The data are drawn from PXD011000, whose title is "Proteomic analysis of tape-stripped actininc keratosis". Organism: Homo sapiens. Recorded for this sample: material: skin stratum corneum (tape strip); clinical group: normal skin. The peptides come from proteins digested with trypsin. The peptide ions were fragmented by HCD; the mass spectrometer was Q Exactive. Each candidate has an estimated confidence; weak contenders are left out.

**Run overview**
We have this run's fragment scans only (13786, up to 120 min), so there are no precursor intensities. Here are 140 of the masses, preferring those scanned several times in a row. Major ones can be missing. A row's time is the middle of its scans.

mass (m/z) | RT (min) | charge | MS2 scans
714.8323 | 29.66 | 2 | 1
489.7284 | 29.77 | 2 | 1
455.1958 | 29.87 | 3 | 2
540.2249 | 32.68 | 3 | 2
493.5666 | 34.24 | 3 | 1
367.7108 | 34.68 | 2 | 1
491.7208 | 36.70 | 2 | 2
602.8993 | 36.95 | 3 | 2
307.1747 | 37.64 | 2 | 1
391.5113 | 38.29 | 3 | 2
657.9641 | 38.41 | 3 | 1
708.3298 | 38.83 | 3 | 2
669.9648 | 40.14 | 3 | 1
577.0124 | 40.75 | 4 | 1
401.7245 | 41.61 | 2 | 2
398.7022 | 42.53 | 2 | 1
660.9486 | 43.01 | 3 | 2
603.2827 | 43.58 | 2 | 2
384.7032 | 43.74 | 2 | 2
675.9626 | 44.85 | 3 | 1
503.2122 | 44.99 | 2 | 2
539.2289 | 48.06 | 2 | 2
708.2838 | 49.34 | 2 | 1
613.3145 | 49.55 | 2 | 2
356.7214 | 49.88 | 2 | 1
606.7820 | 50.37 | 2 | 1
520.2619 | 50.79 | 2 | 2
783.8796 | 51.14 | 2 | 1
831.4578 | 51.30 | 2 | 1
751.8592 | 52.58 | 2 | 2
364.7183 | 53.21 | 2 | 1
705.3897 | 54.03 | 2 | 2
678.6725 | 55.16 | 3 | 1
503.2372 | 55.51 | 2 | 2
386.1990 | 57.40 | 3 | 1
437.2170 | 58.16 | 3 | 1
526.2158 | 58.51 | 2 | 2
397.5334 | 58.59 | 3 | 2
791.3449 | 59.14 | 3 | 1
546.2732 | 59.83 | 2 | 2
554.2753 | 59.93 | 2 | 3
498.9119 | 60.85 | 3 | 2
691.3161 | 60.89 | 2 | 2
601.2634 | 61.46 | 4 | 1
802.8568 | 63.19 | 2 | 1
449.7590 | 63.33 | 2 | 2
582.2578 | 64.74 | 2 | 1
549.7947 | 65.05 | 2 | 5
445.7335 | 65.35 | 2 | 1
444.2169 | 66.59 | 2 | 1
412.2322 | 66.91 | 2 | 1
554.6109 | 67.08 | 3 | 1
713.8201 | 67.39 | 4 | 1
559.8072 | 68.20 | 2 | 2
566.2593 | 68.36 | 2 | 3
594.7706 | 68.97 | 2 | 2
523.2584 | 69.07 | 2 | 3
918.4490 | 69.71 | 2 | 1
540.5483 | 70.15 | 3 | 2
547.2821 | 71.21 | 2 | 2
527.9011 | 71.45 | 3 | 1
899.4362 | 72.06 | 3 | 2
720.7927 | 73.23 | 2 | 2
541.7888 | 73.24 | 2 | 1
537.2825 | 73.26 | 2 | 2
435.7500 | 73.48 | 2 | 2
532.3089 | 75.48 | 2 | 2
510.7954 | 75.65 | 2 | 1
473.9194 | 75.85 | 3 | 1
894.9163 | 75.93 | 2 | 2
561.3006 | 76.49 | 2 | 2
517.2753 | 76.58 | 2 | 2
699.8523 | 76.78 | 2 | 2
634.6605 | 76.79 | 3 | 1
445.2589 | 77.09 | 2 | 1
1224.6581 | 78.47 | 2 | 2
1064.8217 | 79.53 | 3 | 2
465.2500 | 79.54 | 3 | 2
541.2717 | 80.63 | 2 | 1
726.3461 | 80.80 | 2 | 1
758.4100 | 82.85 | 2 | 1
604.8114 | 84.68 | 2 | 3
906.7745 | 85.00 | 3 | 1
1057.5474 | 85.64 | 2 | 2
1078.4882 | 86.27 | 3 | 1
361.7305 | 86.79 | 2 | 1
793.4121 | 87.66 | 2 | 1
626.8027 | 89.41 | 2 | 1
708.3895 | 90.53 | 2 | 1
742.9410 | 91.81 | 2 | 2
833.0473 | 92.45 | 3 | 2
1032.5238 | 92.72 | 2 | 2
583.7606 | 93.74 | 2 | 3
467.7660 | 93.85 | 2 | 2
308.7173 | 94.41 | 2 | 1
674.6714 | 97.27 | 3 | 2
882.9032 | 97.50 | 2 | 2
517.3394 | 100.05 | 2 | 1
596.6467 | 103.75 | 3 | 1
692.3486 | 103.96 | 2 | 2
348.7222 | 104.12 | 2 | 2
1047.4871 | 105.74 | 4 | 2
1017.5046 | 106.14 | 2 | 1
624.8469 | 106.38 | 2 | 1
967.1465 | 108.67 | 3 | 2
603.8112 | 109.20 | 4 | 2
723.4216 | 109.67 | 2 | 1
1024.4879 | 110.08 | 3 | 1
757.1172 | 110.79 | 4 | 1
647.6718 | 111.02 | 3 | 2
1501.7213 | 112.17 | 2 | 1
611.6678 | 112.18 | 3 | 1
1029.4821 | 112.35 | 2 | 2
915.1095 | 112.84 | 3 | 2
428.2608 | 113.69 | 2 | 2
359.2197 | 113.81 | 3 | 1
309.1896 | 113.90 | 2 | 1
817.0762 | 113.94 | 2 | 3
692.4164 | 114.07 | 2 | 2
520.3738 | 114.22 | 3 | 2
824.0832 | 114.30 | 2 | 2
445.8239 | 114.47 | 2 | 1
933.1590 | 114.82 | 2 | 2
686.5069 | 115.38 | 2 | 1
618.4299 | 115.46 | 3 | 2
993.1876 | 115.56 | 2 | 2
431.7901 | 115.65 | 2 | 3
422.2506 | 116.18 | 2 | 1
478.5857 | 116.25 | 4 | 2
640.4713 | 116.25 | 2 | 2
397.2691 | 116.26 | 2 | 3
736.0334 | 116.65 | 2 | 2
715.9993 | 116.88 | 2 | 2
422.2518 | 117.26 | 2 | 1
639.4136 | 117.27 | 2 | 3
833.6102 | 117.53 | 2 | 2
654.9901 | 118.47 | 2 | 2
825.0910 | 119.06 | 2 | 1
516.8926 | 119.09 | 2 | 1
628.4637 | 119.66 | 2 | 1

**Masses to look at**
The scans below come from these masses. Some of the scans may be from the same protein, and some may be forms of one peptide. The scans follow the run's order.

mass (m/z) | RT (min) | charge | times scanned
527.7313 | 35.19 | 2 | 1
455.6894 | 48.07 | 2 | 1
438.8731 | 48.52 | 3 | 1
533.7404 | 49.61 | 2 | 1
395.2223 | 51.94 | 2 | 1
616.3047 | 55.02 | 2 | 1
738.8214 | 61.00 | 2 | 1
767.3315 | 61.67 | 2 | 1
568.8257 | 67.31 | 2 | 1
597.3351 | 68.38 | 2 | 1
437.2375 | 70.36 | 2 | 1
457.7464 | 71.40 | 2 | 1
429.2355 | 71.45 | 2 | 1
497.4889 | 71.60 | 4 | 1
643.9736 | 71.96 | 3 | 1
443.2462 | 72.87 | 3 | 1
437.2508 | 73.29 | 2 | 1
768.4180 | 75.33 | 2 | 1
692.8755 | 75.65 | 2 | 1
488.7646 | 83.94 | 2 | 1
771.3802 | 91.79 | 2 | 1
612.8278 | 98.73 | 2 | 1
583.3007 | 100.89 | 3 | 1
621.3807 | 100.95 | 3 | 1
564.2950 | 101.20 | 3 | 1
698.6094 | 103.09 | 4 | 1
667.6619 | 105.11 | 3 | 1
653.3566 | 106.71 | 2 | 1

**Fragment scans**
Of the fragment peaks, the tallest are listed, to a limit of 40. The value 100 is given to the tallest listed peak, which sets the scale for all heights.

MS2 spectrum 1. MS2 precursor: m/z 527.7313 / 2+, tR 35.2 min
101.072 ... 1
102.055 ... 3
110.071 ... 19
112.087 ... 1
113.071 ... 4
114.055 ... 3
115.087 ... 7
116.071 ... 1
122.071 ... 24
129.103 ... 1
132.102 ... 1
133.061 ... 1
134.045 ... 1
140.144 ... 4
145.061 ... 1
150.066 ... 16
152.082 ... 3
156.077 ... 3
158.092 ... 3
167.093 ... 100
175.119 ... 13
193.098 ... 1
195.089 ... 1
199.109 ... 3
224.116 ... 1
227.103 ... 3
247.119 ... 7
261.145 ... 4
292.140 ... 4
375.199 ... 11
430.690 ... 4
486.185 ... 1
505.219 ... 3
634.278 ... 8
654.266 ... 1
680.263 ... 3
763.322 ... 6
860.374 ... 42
What each peak is: {"175.119": "y1", "375.199": "y3", "634.278": "y6", "763.322": "y7", "860.374": "y8", "430.690": "y8²⁺", "195.089": "b1", "292.140": "b2", "680.263": "b6", "158.092": "y1-NH3", "167.093": "a1", "145.061": "int. GS", "199.109": "int. PE-CO", "227.103": "int. PE", "486.185": "int. PEGSD", "102.055": "imm. E", "110.071": "imm. H", "112.087": "imm. R-NH3"}
Best candidate: (cam)-HPEGSDAER - 55%; H(cam)PEGSDAER - 30%

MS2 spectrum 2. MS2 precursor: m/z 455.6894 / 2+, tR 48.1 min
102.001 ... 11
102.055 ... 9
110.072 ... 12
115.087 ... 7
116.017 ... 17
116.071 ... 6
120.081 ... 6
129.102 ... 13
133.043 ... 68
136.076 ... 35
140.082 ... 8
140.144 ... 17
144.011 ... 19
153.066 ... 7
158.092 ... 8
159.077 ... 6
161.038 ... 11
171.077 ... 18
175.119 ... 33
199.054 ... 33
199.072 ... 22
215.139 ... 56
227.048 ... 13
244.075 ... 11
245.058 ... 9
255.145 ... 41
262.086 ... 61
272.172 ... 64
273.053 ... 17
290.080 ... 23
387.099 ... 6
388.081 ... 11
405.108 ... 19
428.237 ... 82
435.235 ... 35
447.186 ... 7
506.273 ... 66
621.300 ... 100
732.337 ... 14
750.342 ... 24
What each peak is: {"175.119": "y1", "272.172": "y2", "435.235": "y3", "506.273": "y4", "621.300": "y5", "750.342": "y6", "290.080": "b2", "405.108": "b3", "158.092": "y1-NH3", "255.145": "y2-NH3", "732.337": "y6-H2O", "387.099": "b3-H2O", "133.043": "a1", "262.086": "a2", "447.186": "int. DAYP", "102.055": "imm. E", "136.076": "imm. Y"}
Best candidate: C(cam)EDAYPR - 99%

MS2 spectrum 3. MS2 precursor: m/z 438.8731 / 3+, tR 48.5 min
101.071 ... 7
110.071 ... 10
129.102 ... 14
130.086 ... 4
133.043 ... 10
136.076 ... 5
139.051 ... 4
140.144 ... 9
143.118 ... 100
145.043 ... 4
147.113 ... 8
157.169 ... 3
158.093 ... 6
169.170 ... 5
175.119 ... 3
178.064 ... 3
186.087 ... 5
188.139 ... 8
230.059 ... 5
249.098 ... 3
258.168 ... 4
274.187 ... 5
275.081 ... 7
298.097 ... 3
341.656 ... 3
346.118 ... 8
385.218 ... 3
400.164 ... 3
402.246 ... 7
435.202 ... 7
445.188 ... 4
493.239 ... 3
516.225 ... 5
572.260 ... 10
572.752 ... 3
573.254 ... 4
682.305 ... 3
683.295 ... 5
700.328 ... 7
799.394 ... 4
What each peak is: {"147.113": "y1", "435.202": "y3", "572.260": "y4", "700.328": "y5", "799.394": "y6", "572.752": "y9²⁺", "445.188": "b3", "516.225": "b4", "129.102": "y1-H2O", "130.086": "y1-NH3", "683.295": "y5-NH3", "143.118": "a1", "158.093": "int. NA-CO", "186.087": "int. NA", "275.081": "int. C(cam)N", "298.097": "int. HC(cam)", "346.118": "int. C(cam)NA", "101.071": "imm. Q", "110.071": "imm. H", "133.043": "imm. C(cam)", "573.254": "y9²⁺ M+1"}
Best candidate: (cam)-LC(cam)NAVQHC(cam)QK - 90%

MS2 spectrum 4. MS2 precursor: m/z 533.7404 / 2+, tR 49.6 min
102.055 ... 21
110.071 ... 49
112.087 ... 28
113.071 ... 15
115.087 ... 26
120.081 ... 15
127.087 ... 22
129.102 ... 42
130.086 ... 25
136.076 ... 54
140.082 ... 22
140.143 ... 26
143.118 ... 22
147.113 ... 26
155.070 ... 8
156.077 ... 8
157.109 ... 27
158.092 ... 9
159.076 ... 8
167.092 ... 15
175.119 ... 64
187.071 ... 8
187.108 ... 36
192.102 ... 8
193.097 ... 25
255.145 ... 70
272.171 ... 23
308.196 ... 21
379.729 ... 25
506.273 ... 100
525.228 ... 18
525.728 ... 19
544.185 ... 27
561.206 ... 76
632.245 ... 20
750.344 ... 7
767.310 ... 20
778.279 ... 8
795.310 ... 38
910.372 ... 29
Relative to scan 2, this peptide measures about 156.10 Da heavier. Shared peaks include scan 2's y1, y2, y4 and y6. Moved by the same mass: scan 2's b3 to 561.206 (b4 here).
What each peak is: {"175.119": "y1", "272.171": "y2", "506.273": "y4", "750.344": "y6", "910.372": "y7", "561.206": "b4", "632.245": "b5", "795.310": "b6", "157.109": "y1-H2O", "158.092": "y1-NH3", "255.145": "y2-NH3", "544.185": "b4-NH3", "778.279": "b6-NH3", "767.310": "a6", "525.228": "prec-NH3²⁺", "159.076": "int. DA-CO", "187.071": "int. DA", "102.055": "imm. E", "112.087": "imm. R-NH3", "136.076": "imm. Y", "525.728": "prec-NH3²⁺ M+1"}
Best candidate: RC(cam)EDAYPR - 99%

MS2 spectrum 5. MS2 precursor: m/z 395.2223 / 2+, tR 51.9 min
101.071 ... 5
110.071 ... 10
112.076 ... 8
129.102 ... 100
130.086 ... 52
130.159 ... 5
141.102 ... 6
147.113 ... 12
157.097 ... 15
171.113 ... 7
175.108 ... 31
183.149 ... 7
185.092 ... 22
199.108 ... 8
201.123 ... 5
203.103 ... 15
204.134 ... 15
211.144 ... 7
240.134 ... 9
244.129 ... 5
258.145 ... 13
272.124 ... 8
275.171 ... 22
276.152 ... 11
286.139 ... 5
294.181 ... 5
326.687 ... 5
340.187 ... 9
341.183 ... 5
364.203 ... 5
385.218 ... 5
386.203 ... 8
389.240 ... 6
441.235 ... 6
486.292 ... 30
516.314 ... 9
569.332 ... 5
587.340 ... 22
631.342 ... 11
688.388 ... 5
What each peak is: {"147.113": "y1", "276.152": "y2", "389.240": "y3", "486.292": "y4", "587.340": "y5", "688.388": "y6", "203.103": "b2", "129.102": "y1-H2O", "130.086": "y1-NH3", "258.145": "y2-H2O", "569.332": "y5-H2O", "185.092": "b2-H2O", "286.139": "b3-H2O", "175.108": "a2", "171.113": "int. TP-CO", "183.149": "int. PL-CO", "199.108": "int. TP", "211.144": "int. PL", "340.187": "int. PLE", "441.235": "int. TPLE"}
Best candidate: TTTPLEK - 99%

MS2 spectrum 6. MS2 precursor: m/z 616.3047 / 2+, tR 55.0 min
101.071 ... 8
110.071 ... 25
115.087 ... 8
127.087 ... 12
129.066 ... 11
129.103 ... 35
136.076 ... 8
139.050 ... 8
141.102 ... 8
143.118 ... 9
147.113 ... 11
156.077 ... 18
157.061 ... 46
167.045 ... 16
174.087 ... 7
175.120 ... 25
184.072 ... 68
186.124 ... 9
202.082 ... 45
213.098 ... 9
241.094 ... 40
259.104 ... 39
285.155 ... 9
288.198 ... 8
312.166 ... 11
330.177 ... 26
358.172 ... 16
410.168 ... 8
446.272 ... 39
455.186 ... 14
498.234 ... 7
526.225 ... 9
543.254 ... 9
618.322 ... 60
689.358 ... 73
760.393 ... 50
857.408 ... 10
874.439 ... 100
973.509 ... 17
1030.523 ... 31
What each peak is: {"175.120": "y1", "446.272": "y4", "618.322": "y6", "689.358": "y7", "760.393": "y8", "874.439": "y9", "973.509": "y10", "1030.523": "y11", "202.082": "b2", "259.104": "b3", "358.172": "b4", "543.254": "b6", "857.408": "y9-NH3", "184.072": "b2-H2O", "241.094": "b3-H2O", "455.186": "b5-NH3", "526.225": "b6-NH3", "174.087": "a2", "330.177": "a4", "101.071": "int. AG-CO", "129.066": "int. AG", "285.155": "int. VNA"}
Best candidate: (cam)-GSGVNAAGDGTIR - 65%; other - 35%

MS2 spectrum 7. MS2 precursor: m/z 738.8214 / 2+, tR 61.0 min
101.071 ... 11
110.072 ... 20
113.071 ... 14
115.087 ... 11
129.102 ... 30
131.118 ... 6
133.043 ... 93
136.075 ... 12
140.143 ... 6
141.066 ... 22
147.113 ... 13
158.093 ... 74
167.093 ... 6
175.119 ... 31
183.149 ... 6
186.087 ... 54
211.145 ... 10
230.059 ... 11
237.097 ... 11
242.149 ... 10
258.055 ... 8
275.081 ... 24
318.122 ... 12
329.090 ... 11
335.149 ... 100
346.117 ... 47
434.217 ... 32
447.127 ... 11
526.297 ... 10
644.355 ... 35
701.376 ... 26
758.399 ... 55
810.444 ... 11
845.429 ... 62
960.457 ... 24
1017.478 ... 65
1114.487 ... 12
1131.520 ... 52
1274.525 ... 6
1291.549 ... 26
What each peak is: {"175.119": "y1", "335.149": "y2", "434.217": "y3", "644.355": "y5", "701.376": "y6", "758.399": "y7", "845.429": "y8", "960.457": "y9", "1017.478": "y10", "1131.520": "y11", "1291.549": "y12", "186.087": "b2", "346.117": "b3", "1114.487": "y11-NH3", "1274.525": "y12-NH3", "329.090": "b3-NH3", "158.093": "a2", "318.122": "a3", "183.149": "int. PL-CO", "211.145": "int. PL", "275.081": "int. C(cam)N", "447.127": "int. C(cam)NGD", "133.043": "imm. C(cam)"}
Best candidate: NAC(cam)NGDSGGPLVC(cam)R - 99%

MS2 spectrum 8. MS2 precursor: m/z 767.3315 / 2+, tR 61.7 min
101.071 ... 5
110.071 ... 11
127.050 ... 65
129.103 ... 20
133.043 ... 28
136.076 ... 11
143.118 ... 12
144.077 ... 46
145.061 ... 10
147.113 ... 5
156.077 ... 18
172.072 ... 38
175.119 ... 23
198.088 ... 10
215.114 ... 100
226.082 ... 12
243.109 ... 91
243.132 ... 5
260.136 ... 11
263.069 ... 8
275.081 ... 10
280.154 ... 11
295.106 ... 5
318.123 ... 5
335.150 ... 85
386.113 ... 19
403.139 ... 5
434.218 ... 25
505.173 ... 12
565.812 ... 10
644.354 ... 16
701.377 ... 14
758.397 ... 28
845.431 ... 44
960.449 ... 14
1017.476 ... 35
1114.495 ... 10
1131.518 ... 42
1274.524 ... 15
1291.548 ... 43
Compared with scan 7, this peptide measures about 57.02 Da heavier. Shared peaks include that scan's y5, y6, y7, y8, y9, y10, y11 and y12. Moved by the same mass: scan 7's b2 to 243.109, b3 to 403.139.
What each peak is: {"175.119": "y1", "335.150": "y2", "434.218": "y3", "644.354": "y5", "701.377": "y6", "758.397": "y7", "845.431": "y8", "960.449": "y9", "1017.476": "y10", "1131.518": "y11", "1291.548": "y12", "172.072": "b1", "243.109": "b2", "403.139": "b3", "318.123": "y2-NH3", "1114.495": "y11-NH3", "1274.524": "y12-NH3", "226.082": "b2-NH3", "386.113": "b3-NH3", "144.077": "a1", "215.114": "a2", "127.050": "int. SG-H2O", "145.061": "int. SG", "275.081": "int. C(cam)N", "133.043": "imm. C(cam)"}
Best candidate: (cam)-NAC(cam)NGDSGGPLVC(cam)R - 85%; other - 15%

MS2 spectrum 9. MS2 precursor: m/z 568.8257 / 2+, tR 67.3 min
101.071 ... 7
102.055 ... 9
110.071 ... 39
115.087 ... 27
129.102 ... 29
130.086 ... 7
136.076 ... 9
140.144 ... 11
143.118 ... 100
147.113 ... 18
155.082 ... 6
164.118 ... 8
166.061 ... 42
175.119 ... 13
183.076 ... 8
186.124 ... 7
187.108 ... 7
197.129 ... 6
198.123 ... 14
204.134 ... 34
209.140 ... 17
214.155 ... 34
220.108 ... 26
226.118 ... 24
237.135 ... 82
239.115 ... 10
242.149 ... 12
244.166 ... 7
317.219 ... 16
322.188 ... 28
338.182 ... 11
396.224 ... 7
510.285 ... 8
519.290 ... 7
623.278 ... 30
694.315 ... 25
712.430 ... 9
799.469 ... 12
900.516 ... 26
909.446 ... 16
What each peak is: {"147.113": "y1", "204.134": "y2", "317.219": "y3", "712.430": "y7", "799.469": "y8", "900.516": "y9", "519.290": "y10²⁺", "237.135": "b2", "338.182": "b3", "129.102": "y1-H2O", "130.086": "y1-NH3", "186.124": "y2-H2O", "187.108": "y2-NH3", "510.285": "y10-H2O²⁺", "209.140": "a2", "396.224": "int. PNAI", "110.071": "imm. H"}
Best candidate: VHTSPNAIIGK - 99%

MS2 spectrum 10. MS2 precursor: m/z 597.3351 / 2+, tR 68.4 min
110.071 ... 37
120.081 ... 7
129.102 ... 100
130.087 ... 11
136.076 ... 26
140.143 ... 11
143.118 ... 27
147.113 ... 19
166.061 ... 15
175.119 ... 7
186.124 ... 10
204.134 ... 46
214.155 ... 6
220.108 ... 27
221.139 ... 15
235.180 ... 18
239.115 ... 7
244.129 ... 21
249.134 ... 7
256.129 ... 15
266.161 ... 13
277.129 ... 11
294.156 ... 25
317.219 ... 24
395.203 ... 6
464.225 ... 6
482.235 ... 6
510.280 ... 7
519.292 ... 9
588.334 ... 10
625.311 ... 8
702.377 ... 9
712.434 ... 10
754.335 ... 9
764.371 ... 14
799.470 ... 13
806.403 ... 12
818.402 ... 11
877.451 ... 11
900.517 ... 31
Compared with scan 9, the neutral mass is about 57.02 Da heavier. The peaks in common include scan 9's y1, y2, y3, y7, y8, y9 and y10²⁺. Shifted by that mass: that scan's b2 to 294.156, b3 to 395.203.
What each peak is: {"147.113": "y1", "204.134": "y2", "317.219": "y3", "712.434": "y7", "799.470": "y8", "900.517": "y9", "519.292": "y10²⁺", "294.156": "b2", "395.203": "b3", "482.235": "b4", "764.371": "b7", "877.451": "b8", "130.087": "y1-NH3", "186.124": "y2-H2O", "510.280": "y10-H2O²⁺", "464.225": "b4-H2O", "129.102": "a1", "266.161": "a2", "588.334": "prec-H2O²⁺", "239.115": "int. HT", "110.071": "imm. H"}
Best candidate: (cam)-VHTSPNAIIGK - 80%; other - 20%

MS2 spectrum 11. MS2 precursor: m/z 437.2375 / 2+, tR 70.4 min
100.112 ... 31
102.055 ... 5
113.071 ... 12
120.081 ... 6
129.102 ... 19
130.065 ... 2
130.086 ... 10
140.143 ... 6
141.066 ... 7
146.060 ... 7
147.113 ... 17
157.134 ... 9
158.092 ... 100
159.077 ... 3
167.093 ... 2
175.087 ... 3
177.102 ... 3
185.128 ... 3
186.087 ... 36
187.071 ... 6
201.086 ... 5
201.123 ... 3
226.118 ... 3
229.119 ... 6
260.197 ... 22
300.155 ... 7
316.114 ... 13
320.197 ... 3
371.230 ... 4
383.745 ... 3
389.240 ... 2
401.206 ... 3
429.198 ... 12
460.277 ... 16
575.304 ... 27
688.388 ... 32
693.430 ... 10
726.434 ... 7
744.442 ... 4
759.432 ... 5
What each peak is: {"147.113": "y1", "260.197": "y2", "389.240": "y3", "460.277": "y4", "575.304": "y5", "688.388": "y6", "759.432": "y7", "186.087": "b2", "129.102": "y1-H2O", "130.086": "y1-NH3", "371.230": "y3-H2O", "158.092": "a2", "157.134": "int. AL-CO", "159.077": "int. DA-CO", "185.128": "int. AL", "187.071": "int. DA", "201.086": "int. AE", "201.123": "int. LD-CO", "229.119": "int. LD", "300.155": "int. ALD", "316.114": "int. DAE", "429.198": "int. LDAE", "102.055": "imm. E"}
Best candidate: (cam)-GALDAELK - 85%; other - 15%

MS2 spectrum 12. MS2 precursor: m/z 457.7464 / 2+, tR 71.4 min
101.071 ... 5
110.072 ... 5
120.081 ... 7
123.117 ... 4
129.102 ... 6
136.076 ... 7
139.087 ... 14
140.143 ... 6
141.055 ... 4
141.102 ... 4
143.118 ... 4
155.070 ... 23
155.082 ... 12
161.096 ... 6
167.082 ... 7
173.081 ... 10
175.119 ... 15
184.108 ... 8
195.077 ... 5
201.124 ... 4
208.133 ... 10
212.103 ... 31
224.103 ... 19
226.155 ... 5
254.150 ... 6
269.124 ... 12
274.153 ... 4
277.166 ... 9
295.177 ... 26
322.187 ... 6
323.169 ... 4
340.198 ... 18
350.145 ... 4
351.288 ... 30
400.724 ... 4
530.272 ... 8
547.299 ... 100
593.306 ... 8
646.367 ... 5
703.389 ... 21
What each peak is: {"175.119": "y1", "547.299": "y4", "274.153": "y4²⁺", "646.367": "y5", "703.389": "y6", "400.724": "y7²⁺", "212.103": "b2", "269.124": "b3", "530.272": "y4-NH3", "184.108": "a2", "155.082": "int. PG", "254.150": "int. PGV", "101.071": "imm. Q", "120.081": "imm. F"}
Best candidate: (cam)-GPGVPFQR - 80%; other - 20%

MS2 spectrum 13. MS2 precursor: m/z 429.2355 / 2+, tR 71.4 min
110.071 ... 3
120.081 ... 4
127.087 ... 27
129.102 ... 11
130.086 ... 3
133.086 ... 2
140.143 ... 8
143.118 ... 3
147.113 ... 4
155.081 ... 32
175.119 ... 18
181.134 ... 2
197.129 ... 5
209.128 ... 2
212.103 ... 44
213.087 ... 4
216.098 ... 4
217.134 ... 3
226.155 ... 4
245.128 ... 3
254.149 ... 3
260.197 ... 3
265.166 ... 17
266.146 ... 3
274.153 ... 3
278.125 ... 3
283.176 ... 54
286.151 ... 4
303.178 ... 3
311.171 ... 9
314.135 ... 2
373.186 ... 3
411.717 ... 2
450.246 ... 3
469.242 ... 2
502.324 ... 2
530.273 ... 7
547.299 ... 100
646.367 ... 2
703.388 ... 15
What each peak is: {"175.119": "y1", "303.178": "y2", "450.246": "y3", "547.299": "y4", "274.153": "y4²⁺", "646.367": "y5", "703.388": "y6", "155.081": "b2", "212.103": "b3", "311.171": "b4", "286.151": "y2-NH3", "530.273": "y4-NH3", "127.087": "a2", "283.176": "a4", "197.129": "int. VP", "217.134": "int. PF-CO", "245.128": "int. PF", "254.149": "int. PGV", "373.186": "int. PFQ", "120.081": "imm. F"}
Best candidate: GPGVPFQR - 99%

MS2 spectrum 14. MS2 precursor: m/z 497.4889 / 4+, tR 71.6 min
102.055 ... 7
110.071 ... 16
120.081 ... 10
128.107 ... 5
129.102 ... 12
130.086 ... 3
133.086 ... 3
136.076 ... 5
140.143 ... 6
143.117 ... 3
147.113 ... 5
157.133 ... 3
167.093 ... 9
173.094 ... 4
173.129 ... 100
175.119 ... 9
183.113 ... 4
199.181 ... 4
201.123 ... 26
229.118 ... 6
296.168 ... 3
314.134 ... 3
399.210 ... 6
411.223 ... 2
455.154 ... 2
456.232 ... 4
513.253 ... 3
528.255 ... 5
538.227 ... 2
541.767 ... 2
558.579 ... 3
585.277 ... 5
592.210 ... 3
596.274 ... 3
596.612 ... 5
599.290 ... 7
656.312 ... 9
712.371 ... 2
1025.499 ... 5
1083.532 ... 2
What each peak is: {"175.119": "y1", "399.210": "y3", "528.255": "y4", "599.290": "y5", "712.371": "y6", "1025.499": "y9", "513.253": "y9²⁺", "558.579": "y14³⁺", "596.274": "y15³⁺", "201.123": "b2", "183.113": "b2-H2O", "411.223": "b4-H2O", "173.129": "a2", "229.118": "int. LD", "314.134": "int. PSE", "455.154": "int. DSDH", "102.055": "imm. E", "110.071": "imm. H", "596.612": "y15³⁺ M+1"}
Best candidate: SLLDSDHH(cam)PSEIAESHR - 35%; SLLDSDH(cam)HPSEIAESHR - 35%; other - 30%

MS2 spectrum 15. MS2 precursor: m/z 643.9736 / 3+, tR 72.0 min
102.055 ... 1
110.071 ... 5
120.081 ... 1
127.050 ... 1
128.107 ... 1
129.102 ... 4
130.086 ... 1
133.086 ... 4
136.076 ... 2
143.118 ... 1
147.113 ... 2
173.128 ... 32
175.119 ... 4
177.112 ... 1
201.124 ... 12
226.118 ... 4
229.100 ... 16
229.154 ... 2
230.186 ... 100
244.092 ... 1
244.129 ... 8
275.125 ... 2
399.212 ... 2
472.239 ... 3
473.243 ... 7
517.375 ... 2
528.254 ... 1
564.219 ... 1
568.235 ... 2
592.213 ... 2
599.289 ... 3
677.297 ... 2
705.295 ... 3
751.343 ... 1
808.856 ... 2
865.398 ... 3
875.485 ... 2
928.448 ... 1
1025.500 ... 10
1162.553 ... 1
What each peak is: {"175.119": "y1", "399.212": "y3", "528.254": "y4", "599.289": "y5", "928.448": "y8", "1025.500": "y9", "1162.553": "y10", "751.343": "y13²⁺", "808.856": "y14²⁺", "865.398": "y15²⁺", "201.124": "b2", "173.128": "a2", "102.055": "imm. E", "110.071": "imm. H"}
Best candidate: SLLDSDHHPSEIAESHR - 99%

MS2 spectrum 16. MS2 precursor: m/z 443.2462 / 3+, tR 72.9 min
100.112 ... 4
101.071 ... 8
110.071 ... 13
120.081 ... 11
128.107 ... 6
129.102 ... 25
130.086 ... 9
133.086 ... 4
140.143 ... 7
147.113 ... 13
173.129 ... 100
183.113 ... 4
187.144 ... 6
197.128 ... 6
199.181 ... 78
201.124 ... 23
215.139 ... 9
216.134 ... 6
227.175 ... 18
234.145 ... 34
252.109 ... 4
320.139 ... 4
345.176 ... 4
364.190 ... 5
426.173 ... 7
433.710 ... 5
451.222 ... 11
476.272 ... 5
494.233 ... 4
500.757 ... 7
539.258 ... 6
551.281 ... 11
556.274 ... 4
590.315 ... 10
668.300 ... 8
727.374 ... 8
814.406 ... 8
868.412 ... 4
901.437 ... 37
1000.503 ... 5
What each peak is: {"147.113": "y1", "234.145": "y2", "476.272": "y4", "590.315": "y5", "727.374": "y6", "364.190": "y6²⁺", "814.406": "y7", "901.437": "y8", "451.222": "y8²⁺", "1000.503": "y9", "500.757": "y9²⁺", "551.281": "y10²⁺", "227.175": "b2", "129.102": "y1-H2O", "130.086": "y1-NH3", "216.134": "y2-H2O", "345.176": "y3-H2O", "199.181": "a2", "173.129": "int. TV-CO", "183.113": "int. TV-H2O", "187.144": "int. LT-CO", "197.128": "int. LT-H2O", "201.124": "int. TV", "215.139": "int. LT", "252.109": "int. HN", "426.173": "int. SSHN", "494.233": "int. HNLE", "110.071": "imm. H"}
Best candidate: LLTVSSHNLESK - 99%

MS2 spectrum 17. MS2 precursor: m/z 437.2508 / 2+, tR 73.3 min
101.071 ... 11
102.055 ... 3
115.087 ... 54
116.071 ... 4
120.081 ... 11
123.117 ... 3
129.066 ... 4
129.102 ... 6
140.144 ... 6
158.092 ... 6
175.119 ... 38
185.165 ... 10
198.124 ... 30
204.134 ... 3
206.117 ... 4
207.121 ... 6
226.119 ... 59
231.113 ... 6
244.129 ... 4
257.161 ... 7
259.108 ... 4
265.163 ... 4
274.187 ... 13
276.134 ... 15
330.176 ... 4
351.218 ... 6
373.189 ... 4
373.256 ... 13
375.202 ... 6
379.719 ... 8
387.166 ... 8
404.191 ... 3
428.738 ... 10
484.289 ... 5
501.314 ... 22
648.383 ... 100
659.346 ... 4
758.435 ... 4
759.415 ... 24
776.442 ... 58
What each peak is: {"175.119": "y1", "274.187": "y2", "373.256": "y3", "501.314": "y4", "648.383": "y5", "776.442": "y6", "226.119": "b2", "373.189": "b3", "158.092": "y1-NH3", "257.161": "y2-NH3", "484.289": "y4-NH3", "759.415": "y6-NH3", "198.124": "a2", "428.738": "prec-NH3²⁺", "276.134": "int. QF", "375.202": "int. FQV", "404.191": "int. QFQ", "101.071": "imm. Q", "120.081": "imm. F"}
Best candidate: PQFQVVR - 99%

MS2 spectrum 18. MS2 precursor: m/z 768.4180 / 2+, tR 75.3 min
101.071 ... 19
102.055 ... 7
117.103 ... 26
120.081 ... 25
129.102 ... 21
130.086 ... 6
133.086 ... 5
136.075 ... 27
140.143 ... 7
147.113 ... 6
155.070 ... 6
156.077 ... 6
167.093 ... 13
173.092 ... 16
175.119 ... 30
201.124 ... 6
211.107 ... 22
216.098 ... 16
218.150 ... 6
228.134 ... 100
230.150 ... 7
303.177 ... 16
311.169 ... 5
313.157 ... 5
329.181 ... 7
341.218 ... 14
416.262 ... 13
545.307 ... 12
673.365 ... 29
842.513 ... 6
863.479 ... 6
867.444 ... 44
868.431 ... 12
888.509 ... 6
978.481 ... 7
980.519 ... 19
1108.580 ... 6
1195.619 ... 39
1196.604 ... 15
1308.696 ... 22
What each peak is: {"175.119": "y1", "303.177": "y2", "416.262": "y3", "545.307": "y4", "673.365": "y5", "867.444": "y6", "980.519": "y7", "1108.580": "y8", "1195.619": "y9", "1308.696": "y10", "228.134": "b2", "341.218": "b3", "863.479": "b7", "211.107": "b2-NH3", "201.124": "int. IS", "216.098": "int. SQ", "311.169": "int. QIS-H2O", "329.181": "int. QIS", "101.071": "imm. Q", "102.055": "imm. E"}
Best candidate: VQISQLH(cam)QEIQR - 90%

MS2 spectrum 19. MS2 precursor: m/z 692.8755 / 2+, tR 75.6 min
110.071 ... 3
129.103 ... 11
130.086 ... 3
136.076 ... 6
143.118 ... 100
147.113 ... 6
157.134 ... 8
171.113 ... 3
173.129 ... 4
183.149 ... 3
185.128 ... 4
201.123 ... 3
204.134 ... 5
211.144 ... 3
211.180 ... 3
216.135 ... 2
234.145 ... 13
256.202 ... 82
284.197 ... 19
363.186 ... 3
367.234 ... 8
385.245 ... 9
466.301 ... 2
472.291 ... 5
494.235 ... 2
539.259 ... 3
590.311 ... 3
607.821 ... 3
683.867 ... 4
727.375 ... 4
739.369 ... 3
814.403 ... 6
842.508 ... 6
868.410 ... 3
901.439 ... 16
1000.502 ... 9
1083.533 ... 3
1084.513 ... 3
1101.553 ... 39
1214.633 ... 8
Relative to scan 16, the neutral mass is about 57.02 Da heavier. Recurring here: that scan's y1, y2, y5, y6, y7, y8 and y9. Shifted by that mass: that scan's b2 to 284.197.
What each peak is: {"147.113": "y1", "234.145": "y2", "363.186": "y3", "590.311": "y5", "727.375": "y6", "814.403": "y7", "901.439": "y8", "1000.502": "y9", "1101.553": "y10", "1214.633": "y11", "607.821": "y11²⁺", "171.113": "b1", "284.197": "b2", "385.245": "b3", "129.103": "y1-H2O", "130.086": "y1-NH3", "216.135": "y2-H2O", "1083.533": "y10-H2O", "1084.513": "y10-NH3", "367.234": "b3-H2O", "466.301": "b4-H2O", "143.118": "a1", "256.202": "a2", "683.867": "prec-H2O²⁺", "173.129": "int. TV-CO", "201.123": "int. TV", "494.235": "int. HNLE", "110.071": "imm. H"}
Best candidate: (cam)-LLTVSSHNLESK - 80%; other - 20%

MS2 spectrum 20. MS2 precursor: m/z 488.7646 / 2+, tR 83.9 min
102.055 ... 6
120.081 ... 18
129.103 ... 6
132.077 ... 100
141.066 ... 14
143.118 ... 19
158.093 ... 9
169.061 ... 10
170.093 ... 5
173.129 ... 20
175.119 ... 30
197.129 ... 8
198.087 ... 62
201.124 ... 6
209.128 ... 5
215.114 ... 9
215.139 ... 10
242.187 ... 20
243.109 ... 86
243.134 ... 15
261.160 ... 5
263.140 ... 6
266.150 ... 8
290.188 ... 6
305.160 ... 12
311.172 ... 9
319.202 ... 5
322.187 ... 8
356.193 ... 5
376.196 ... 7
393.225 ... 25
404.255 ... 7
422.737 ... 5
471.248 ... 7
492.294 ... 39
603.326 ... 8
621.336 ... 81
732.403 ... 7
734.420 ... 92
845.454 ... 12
What each peak is: {"175.119": "y1", "322.187": "y2", "393.225": "y3", "492.294": "y4", "621.336": "y5", "311.172": "y5²⁺", "734.420": "y6", "243.109": "b2", "356.193": "b3", "158.093": "y1-NH3", "305.160": "y2-NH3", "376.196": "y3-NH3", "603.326": "y5-H2O", "845.454": "y7-NH3", "422.737": "y7-H2O²⁺", "215.114": "a2", "215.139": "int. IE-CO", "243.134": "int. IE", "102.055": "imm. E", "120.081": "imm. F"}
Best candidate: (cam)-GQIEVAFR - 75%; other - 25%

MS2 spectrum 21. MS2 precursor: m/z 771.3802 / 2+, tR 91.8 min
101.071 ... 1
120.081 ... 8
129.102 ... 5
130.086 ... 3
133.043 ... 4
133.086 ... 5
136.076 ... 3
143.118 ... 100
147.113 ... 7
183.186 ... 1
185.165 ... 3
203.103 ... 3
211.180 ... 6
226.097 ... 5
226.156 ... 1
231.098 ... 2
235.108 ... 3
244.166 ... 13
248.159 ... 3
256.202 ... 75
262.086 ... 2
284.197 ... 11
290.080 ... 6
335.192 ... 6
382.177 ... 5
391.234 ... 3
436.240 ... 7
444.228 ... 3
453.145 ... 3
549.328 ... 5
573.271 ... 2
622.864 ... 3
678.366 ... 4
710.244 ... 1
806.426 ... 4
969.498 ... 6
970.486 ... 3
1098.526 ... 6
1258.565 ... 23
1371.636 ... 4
What each peak is: {"147.113": "y1", "248.159": "y2", "335.192": "y3", "436.240": "y4", "549.328": "y5", "678.366": "y6", "806.426": "y7", "969.498": "y8", "1098.526": "y9", "1258.565": "y10", "1371.636": "y11", "284.197": "b2", "444.228": "b3", "573.271": "b4", "129.102": "y1-H2O", "130.086": "y1-NH3", "143.118": "a1", "256.202": "a2", "262.086": "int. C(cam)E-CO", "290.080": "int. C(cam)E", "453.145": "int. C(cam)EY", "101.071": "imm. Q", "133.043": "imm. C(cam)", "136.076": "imm. Y"}
Best candidate: (cam)-LLC(cam)EYQELTSTK - 85%; other - 15%

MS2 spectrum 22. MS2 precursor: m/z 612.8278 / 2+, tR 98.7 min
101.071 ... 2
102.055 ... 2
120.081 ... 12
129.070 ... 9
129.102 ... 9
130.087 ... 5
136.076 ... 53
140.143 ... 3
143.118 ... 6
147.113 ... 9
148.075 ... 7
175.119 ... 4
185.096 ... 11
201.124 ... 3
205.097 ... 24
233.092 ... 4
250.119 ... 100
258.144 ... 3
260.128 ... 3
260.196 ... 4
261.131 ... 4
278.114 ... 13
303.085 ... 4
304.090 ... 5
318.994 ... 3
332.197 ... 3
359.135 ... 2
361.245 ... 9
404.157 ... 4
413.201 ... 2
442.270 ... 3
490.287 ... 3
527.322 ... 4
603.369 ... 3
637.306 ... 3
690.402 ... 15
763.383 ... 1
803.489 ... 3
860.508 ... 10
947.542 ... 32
What each peak is: {"147.113": "y1", "260.196": "y2", "361.245": "y3", "490.287": "y4", "603.369": "y5", "690.402": "y6", "803.489": "y7", "860.508": "y8", "947.542": "y9", "278.114": "b2", "129.102": "y1-H2O", "130.087": "y1-NH3", "404.157": "b4-H2O", "250.119": "a2", "201.124": "int. IS", "258.144": "int. SGI", "102.055": "imm. E", "136.076": "imm. Y"}
Best candidate: (cam)-GYSGISLETLK - 70%; other - 30%

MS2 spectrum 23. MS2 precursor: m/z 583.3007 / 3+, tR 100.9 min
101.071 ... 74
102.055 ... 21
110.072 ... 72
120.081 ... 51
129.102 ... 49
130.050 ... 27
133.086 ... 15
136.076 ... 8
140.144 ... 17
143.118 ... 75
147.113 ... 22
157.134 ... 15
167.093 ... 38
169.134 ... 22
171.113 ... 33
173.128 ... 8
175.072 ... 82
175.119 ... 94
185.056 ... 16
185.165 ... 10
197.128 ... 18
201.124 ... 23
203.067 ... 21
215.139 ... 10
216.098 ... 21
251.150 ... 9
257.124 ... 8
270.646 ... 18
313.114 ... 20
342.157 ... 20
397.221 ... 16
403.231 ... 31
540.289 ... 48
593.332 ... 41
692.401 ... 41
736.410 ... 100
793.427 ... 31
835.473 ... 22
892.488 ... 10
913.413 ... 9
What each peak is: {"175.119": "y1", "403.231": "y3", "540.289": "y4", "270.646": "y4²⁺", "736.410": "y6", "835.473": "y7", "203.067": "b2", "913.413": "b7", "185.056": "b2-H2O", "313.114": "b3-H2O", "175.072": "a2", "169.134": "int. VP-CO", "197.128": "int. VP", "216.098": "int. SQ", "251.150": "int. HL", "257.124": "int. QQ", "342.157": "int. FH(cam)", "101.071": "imm. Q", "110.072": "imm. H", "120.081": "imm. F"}
Best candidate: DSQQFH(cam)LVPVHLDR - 35%; other - 65%

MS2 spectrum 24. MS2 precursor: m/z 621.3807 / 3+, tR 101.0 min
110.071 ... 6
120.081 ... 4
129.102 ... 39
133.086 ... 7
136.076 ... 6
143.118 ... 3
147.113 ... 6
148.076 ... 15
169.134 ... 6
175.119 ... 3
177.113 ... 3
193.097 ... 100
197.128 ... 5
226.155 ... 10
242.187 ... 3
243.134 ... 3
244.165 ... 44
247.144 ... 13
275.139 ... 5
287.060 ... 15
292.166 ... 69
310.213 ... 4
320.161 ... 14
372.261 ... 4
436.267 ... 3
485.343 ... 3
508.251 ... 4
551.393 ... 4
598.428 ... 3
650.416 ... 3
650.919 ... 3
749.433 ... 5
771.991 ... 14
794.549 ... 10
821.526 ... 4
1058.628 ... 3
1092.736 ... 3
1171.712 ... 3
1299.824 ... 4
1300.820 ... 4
What each peak is: {"147.113": "y1", "244.165": "y2", "372.261": "y3", "485.343": "y4", "598.428": "y5", "794.549": "y7", "650.919": "y12²⁺", "771.991": "y14²⁺", "821.526": "y15²⁺", "320.161": "b2", "129.102": "y1-H2O", "226.155": "y2-H2O", "193.097": "a1", "292.166": "a2", "169.134": "int. PV-CO", "197.128": "int. PV", "242.187": "int. LK", "243.134": "int. LE", "310.213": "int. PVI", "436.267": "int. HGLK", "551.393": "int. PVILK", "110.071": "imm. H", "136.076": "imm. Y"}
Best candidate: (cam)-YVLEAHGLKPVILKPK - 90%

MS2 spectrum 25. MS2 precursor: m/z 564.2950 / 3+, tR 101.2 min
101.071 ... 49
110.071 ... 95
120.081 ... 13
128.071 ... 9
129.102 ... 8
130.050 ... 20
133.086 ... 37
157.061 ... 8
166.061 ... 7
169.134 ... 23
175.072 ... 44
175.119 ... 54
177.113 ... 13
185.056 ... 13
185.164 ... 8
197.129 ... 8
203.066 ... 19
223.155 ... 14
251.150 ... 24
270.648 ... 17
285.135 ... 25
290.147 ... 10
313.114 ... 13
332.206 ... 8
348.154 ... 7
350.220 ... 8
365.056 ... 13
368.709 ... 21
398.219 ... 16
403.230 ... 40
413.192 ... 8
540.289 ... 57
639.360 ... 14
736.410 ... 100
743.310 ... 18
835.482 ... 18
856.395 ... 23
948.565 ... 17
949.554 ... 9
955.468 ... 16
What each peak is: {"175.119": "y1", "290.147": "y2", "403.230": "y3", "540.289": "y4", "270.648": "y4²⁺", "639.360": "y5", "736.410": "y6", "368.709": "y6²⁺", "835.482": "y7", "948.565": "y8", "203.066": "b2", "743.310": "b6", "856.395": "b7", "955.468": "b8", "185.056": "b2-H2O", "313.114": "b3-H2O", "175.072": "a2", "169.134": "int. VP-CO", "197.129": "int. VP", "223.155": "int. HL-CO", "251.150": "int. HL", "285.135": "int. FH", "350.220": "int. HLV", "398.219": "int. FHL", "413.192": "int. QFH", "101.071": "imm. Q", "110.071": "imm. H", "120.081": "imm. F"}
Best candidate: DSQQFHLVPVHLDR - 99%

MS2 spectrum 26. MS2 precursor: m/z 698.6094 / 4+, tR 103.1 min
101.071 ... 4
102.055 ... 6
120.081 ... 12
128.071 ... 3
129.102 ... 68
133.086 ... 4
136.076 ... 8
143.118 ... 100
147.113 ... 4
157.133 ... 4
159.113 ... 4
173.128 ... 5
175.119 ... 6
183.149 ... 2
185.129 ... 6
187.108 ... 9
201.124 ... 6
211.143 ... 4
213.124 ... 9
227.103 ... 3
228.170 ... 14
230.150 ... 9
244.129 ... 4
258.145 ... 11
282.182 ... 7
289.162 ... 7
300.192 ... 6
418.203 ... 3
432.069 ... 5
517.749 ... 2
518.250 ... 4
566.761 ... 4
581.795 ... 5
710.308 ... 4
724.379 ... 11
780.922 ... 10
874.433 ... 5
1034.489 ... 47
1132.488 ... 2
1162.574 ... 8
What each peak is: no ion series assigned
Best candidate: unassigned

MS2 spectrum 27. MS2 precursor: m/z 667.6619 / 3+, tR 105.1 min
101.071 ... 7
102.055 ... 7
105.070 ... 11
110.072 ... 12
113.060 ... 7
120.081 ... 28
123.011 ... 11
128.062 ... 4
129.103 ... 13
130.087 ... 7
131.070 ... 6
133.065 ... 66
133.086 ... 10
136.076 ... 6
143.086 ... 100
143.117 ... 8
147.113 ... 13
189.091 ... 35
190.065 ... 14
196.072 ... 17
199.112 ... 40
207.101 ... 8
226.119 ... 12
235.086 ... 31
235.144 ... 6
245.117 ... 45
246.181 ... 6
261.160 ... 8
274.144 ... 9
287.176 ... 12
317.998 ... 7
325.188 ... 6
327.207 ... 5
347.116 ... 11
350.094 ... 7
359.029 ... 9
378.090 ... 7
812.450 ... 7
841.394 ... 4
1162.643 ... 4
What each peak is: {"147.113": "y1", "246.181": "y2", "1162.643": "y11", "812.450": "y15²⁺", "378.090": "b2", "129.103": "y1-H2O", "130.087": "y1-NH3", "190.065": "a1", "350.094": "a2", "101.071": "imm. Q", "110.072": "imm. H", "120.081": "imm. F"}
Best candidate: (cam)-C(cam)C(cam)PQVHGVVNDTIAFVK - 40%; other - 60%

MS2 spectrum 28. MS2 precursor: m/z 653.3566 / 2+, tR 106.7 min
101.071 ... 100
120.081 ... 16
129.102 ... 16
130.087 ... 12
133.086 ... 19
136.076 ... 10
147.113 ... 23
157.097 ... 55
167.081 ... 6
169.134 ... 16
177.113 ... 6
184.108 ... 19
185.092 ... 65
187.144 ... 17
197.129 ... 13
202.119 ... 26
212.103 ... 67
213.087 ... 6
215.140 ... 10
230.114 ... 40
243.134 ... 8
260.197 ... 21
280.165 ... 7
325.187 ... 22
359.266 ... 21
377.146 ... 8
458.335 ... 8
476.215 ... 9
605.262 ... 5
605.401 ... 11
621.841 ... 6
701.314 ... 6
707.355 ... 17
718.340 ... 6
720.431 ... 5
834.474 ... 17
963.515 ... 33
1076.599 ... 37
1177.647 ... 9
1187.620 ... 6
What each peak is: {"147.113": "y1", "260.197": "y2", "359.266": "y3", "458.335": "y4", "605.401": "y5", "720.431": "y6", "834.474": "y7", "963.515": "y8", "1076.599": "y9", "1177.647": "y10", "230.114": "b2", "701.314": "b6", "129.102": "y1-H2O", "130.087": "y1-NH3", "212.103": "b2-H2O", "325.187": "b3-H2O", "101.071": "a1", "202.119": "a2", "187.144": "int. TL-CO", "197.129": "int. TL-H2O", "215.140": "int. TL", "243.134": "int. LE", "377.146": "int. NDF", "476.215": "int. NDFV", "120.081": "imm. F"}
Best candidate: (cam)-ATLENDFVVLK - 85%; other - 15%

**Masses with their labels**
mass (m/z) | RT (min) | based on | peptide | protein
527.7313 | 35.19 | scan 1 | (cam)-HPEGSDAER (site uncertain) | TGM1
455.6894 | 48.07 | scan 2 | C(cam)EDAYPR | KLK5
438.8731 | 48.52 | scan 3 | (cam)-LC(cam)NAVQHC(cam)QK | PSAPL1
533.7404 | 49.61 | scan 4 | RC(cam)EDAYPR | KLK5
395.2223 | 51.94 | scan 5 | TTTPLEK | HAL
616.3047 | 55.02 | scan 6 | (cam)-GSGVNAAGDGTIR (uncertain) | TGM1, if the peptide is right
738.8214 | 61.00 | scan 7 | NAC(cam)NGDSGGPLVC(cam)R | KLK7
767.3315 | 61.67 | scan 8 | (cam)-NAC(cam)NGDSGGPLVC(cam)R | KLK7
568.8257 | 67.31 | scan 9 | VHTSPNAIIGK | TGM1
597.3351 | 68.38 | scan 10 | (cam)-VHTSPNAIIGK (uncertain) | TGM1, if the peptide is right
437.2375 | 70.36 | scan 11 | (cam)-GALDAELK | KRT78 (or a close relative)
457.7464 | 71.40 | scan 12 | (cam)-GPGVPFQR (uncertain) | LGALS7, if the peptide is right
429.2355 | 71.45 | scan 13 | GPGVPFQR | LGALS7
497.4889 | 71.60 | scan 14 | SLLDSDHH(cam)PSEIAESHR (only a guess) | HAL, if the peptide is right
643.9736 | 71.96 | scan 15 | SLLDSDHHPSEIAESHR | HAL
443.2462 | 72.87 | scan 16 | LLTVSSHNLESK | PSAPL1
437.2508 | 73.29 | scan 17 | PQFQVVR | KRT78 (or a close relative)
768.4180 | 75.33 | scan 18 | VQISQLH(cam)QEIQR | KRT78 (or a close relative)
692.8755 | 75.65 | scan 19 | (cam)-LLTVSSHNLESK (uncertain) | PSAPL1, if the peptide is right
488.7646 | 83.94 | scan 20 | (cam)-GQIEVAFR (uncertain) | HAL, if the peptide is right
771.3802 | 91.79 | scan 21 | (cam)-LLC(cam)EYQELTSTK | KRT78 (or a close relative)
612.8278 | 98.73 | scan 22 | (cam)-GYSGISLETLK (uncertain) | HAL, if the peptide is right
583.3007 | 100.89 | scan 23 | DSQQFH(cam)LVPVHLDR (only a guess) | RNASE7, if the peptide is right
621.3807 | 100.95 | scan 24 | (cam)-YVLEAHGLKPVILKPK | HAL
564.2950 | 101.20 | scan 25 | DSQQFHLVPVHLDR | RNASE7
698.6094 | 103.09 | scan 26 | unknown | -
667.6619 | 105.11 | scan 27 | (cam)-C(cam)C(cam)PQVHGVVNDTIAFVK (only a guess) | HAL, if the peptide is right
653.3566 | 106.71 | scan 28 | (cam)-ATLENDFVVLK | KRT78 (or a close relative)

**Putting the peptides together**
- Scans 1 and 9: 2 peptides of Protein-glutamine gamma-glutamyltransferase K (TGM1, P22735). These scans cover residues 209-219 and 546-554 of its 817 residues. Scans 6 and 10 may belong here too.
- Scans 2 and 4: 2 peptides of Kallikrein-5 (KLK5, Q9Y337). These scans cover residues 216-223 of its 293 residues.
- Scans 3 and 16: 2 peptides of Proactivator polypeptide-like 1 (PSAPL1, Q6NUJ1). These scans cover residues 402-413 and 498-507 of its 521 residues. Scan 19 may belong here too.
- Scans 5, 15 and 24: 3 peptides of Histidine ammonia-lyase (HAL, P42357). These scans cover residues 285-300, 370-386 and 572-578 of its 657 residues. Scans 14, 20, 22 and 27 may belong here too.
- Scans 11, 17, 18, 21 and 28: 5 peptides of Keratin, type II cytoskeletal 78 (KRT78, Q8N1N4). These scans cover residues 102-108, 181-188, 209-219, 327-338 and 392-403 of its 520 residues.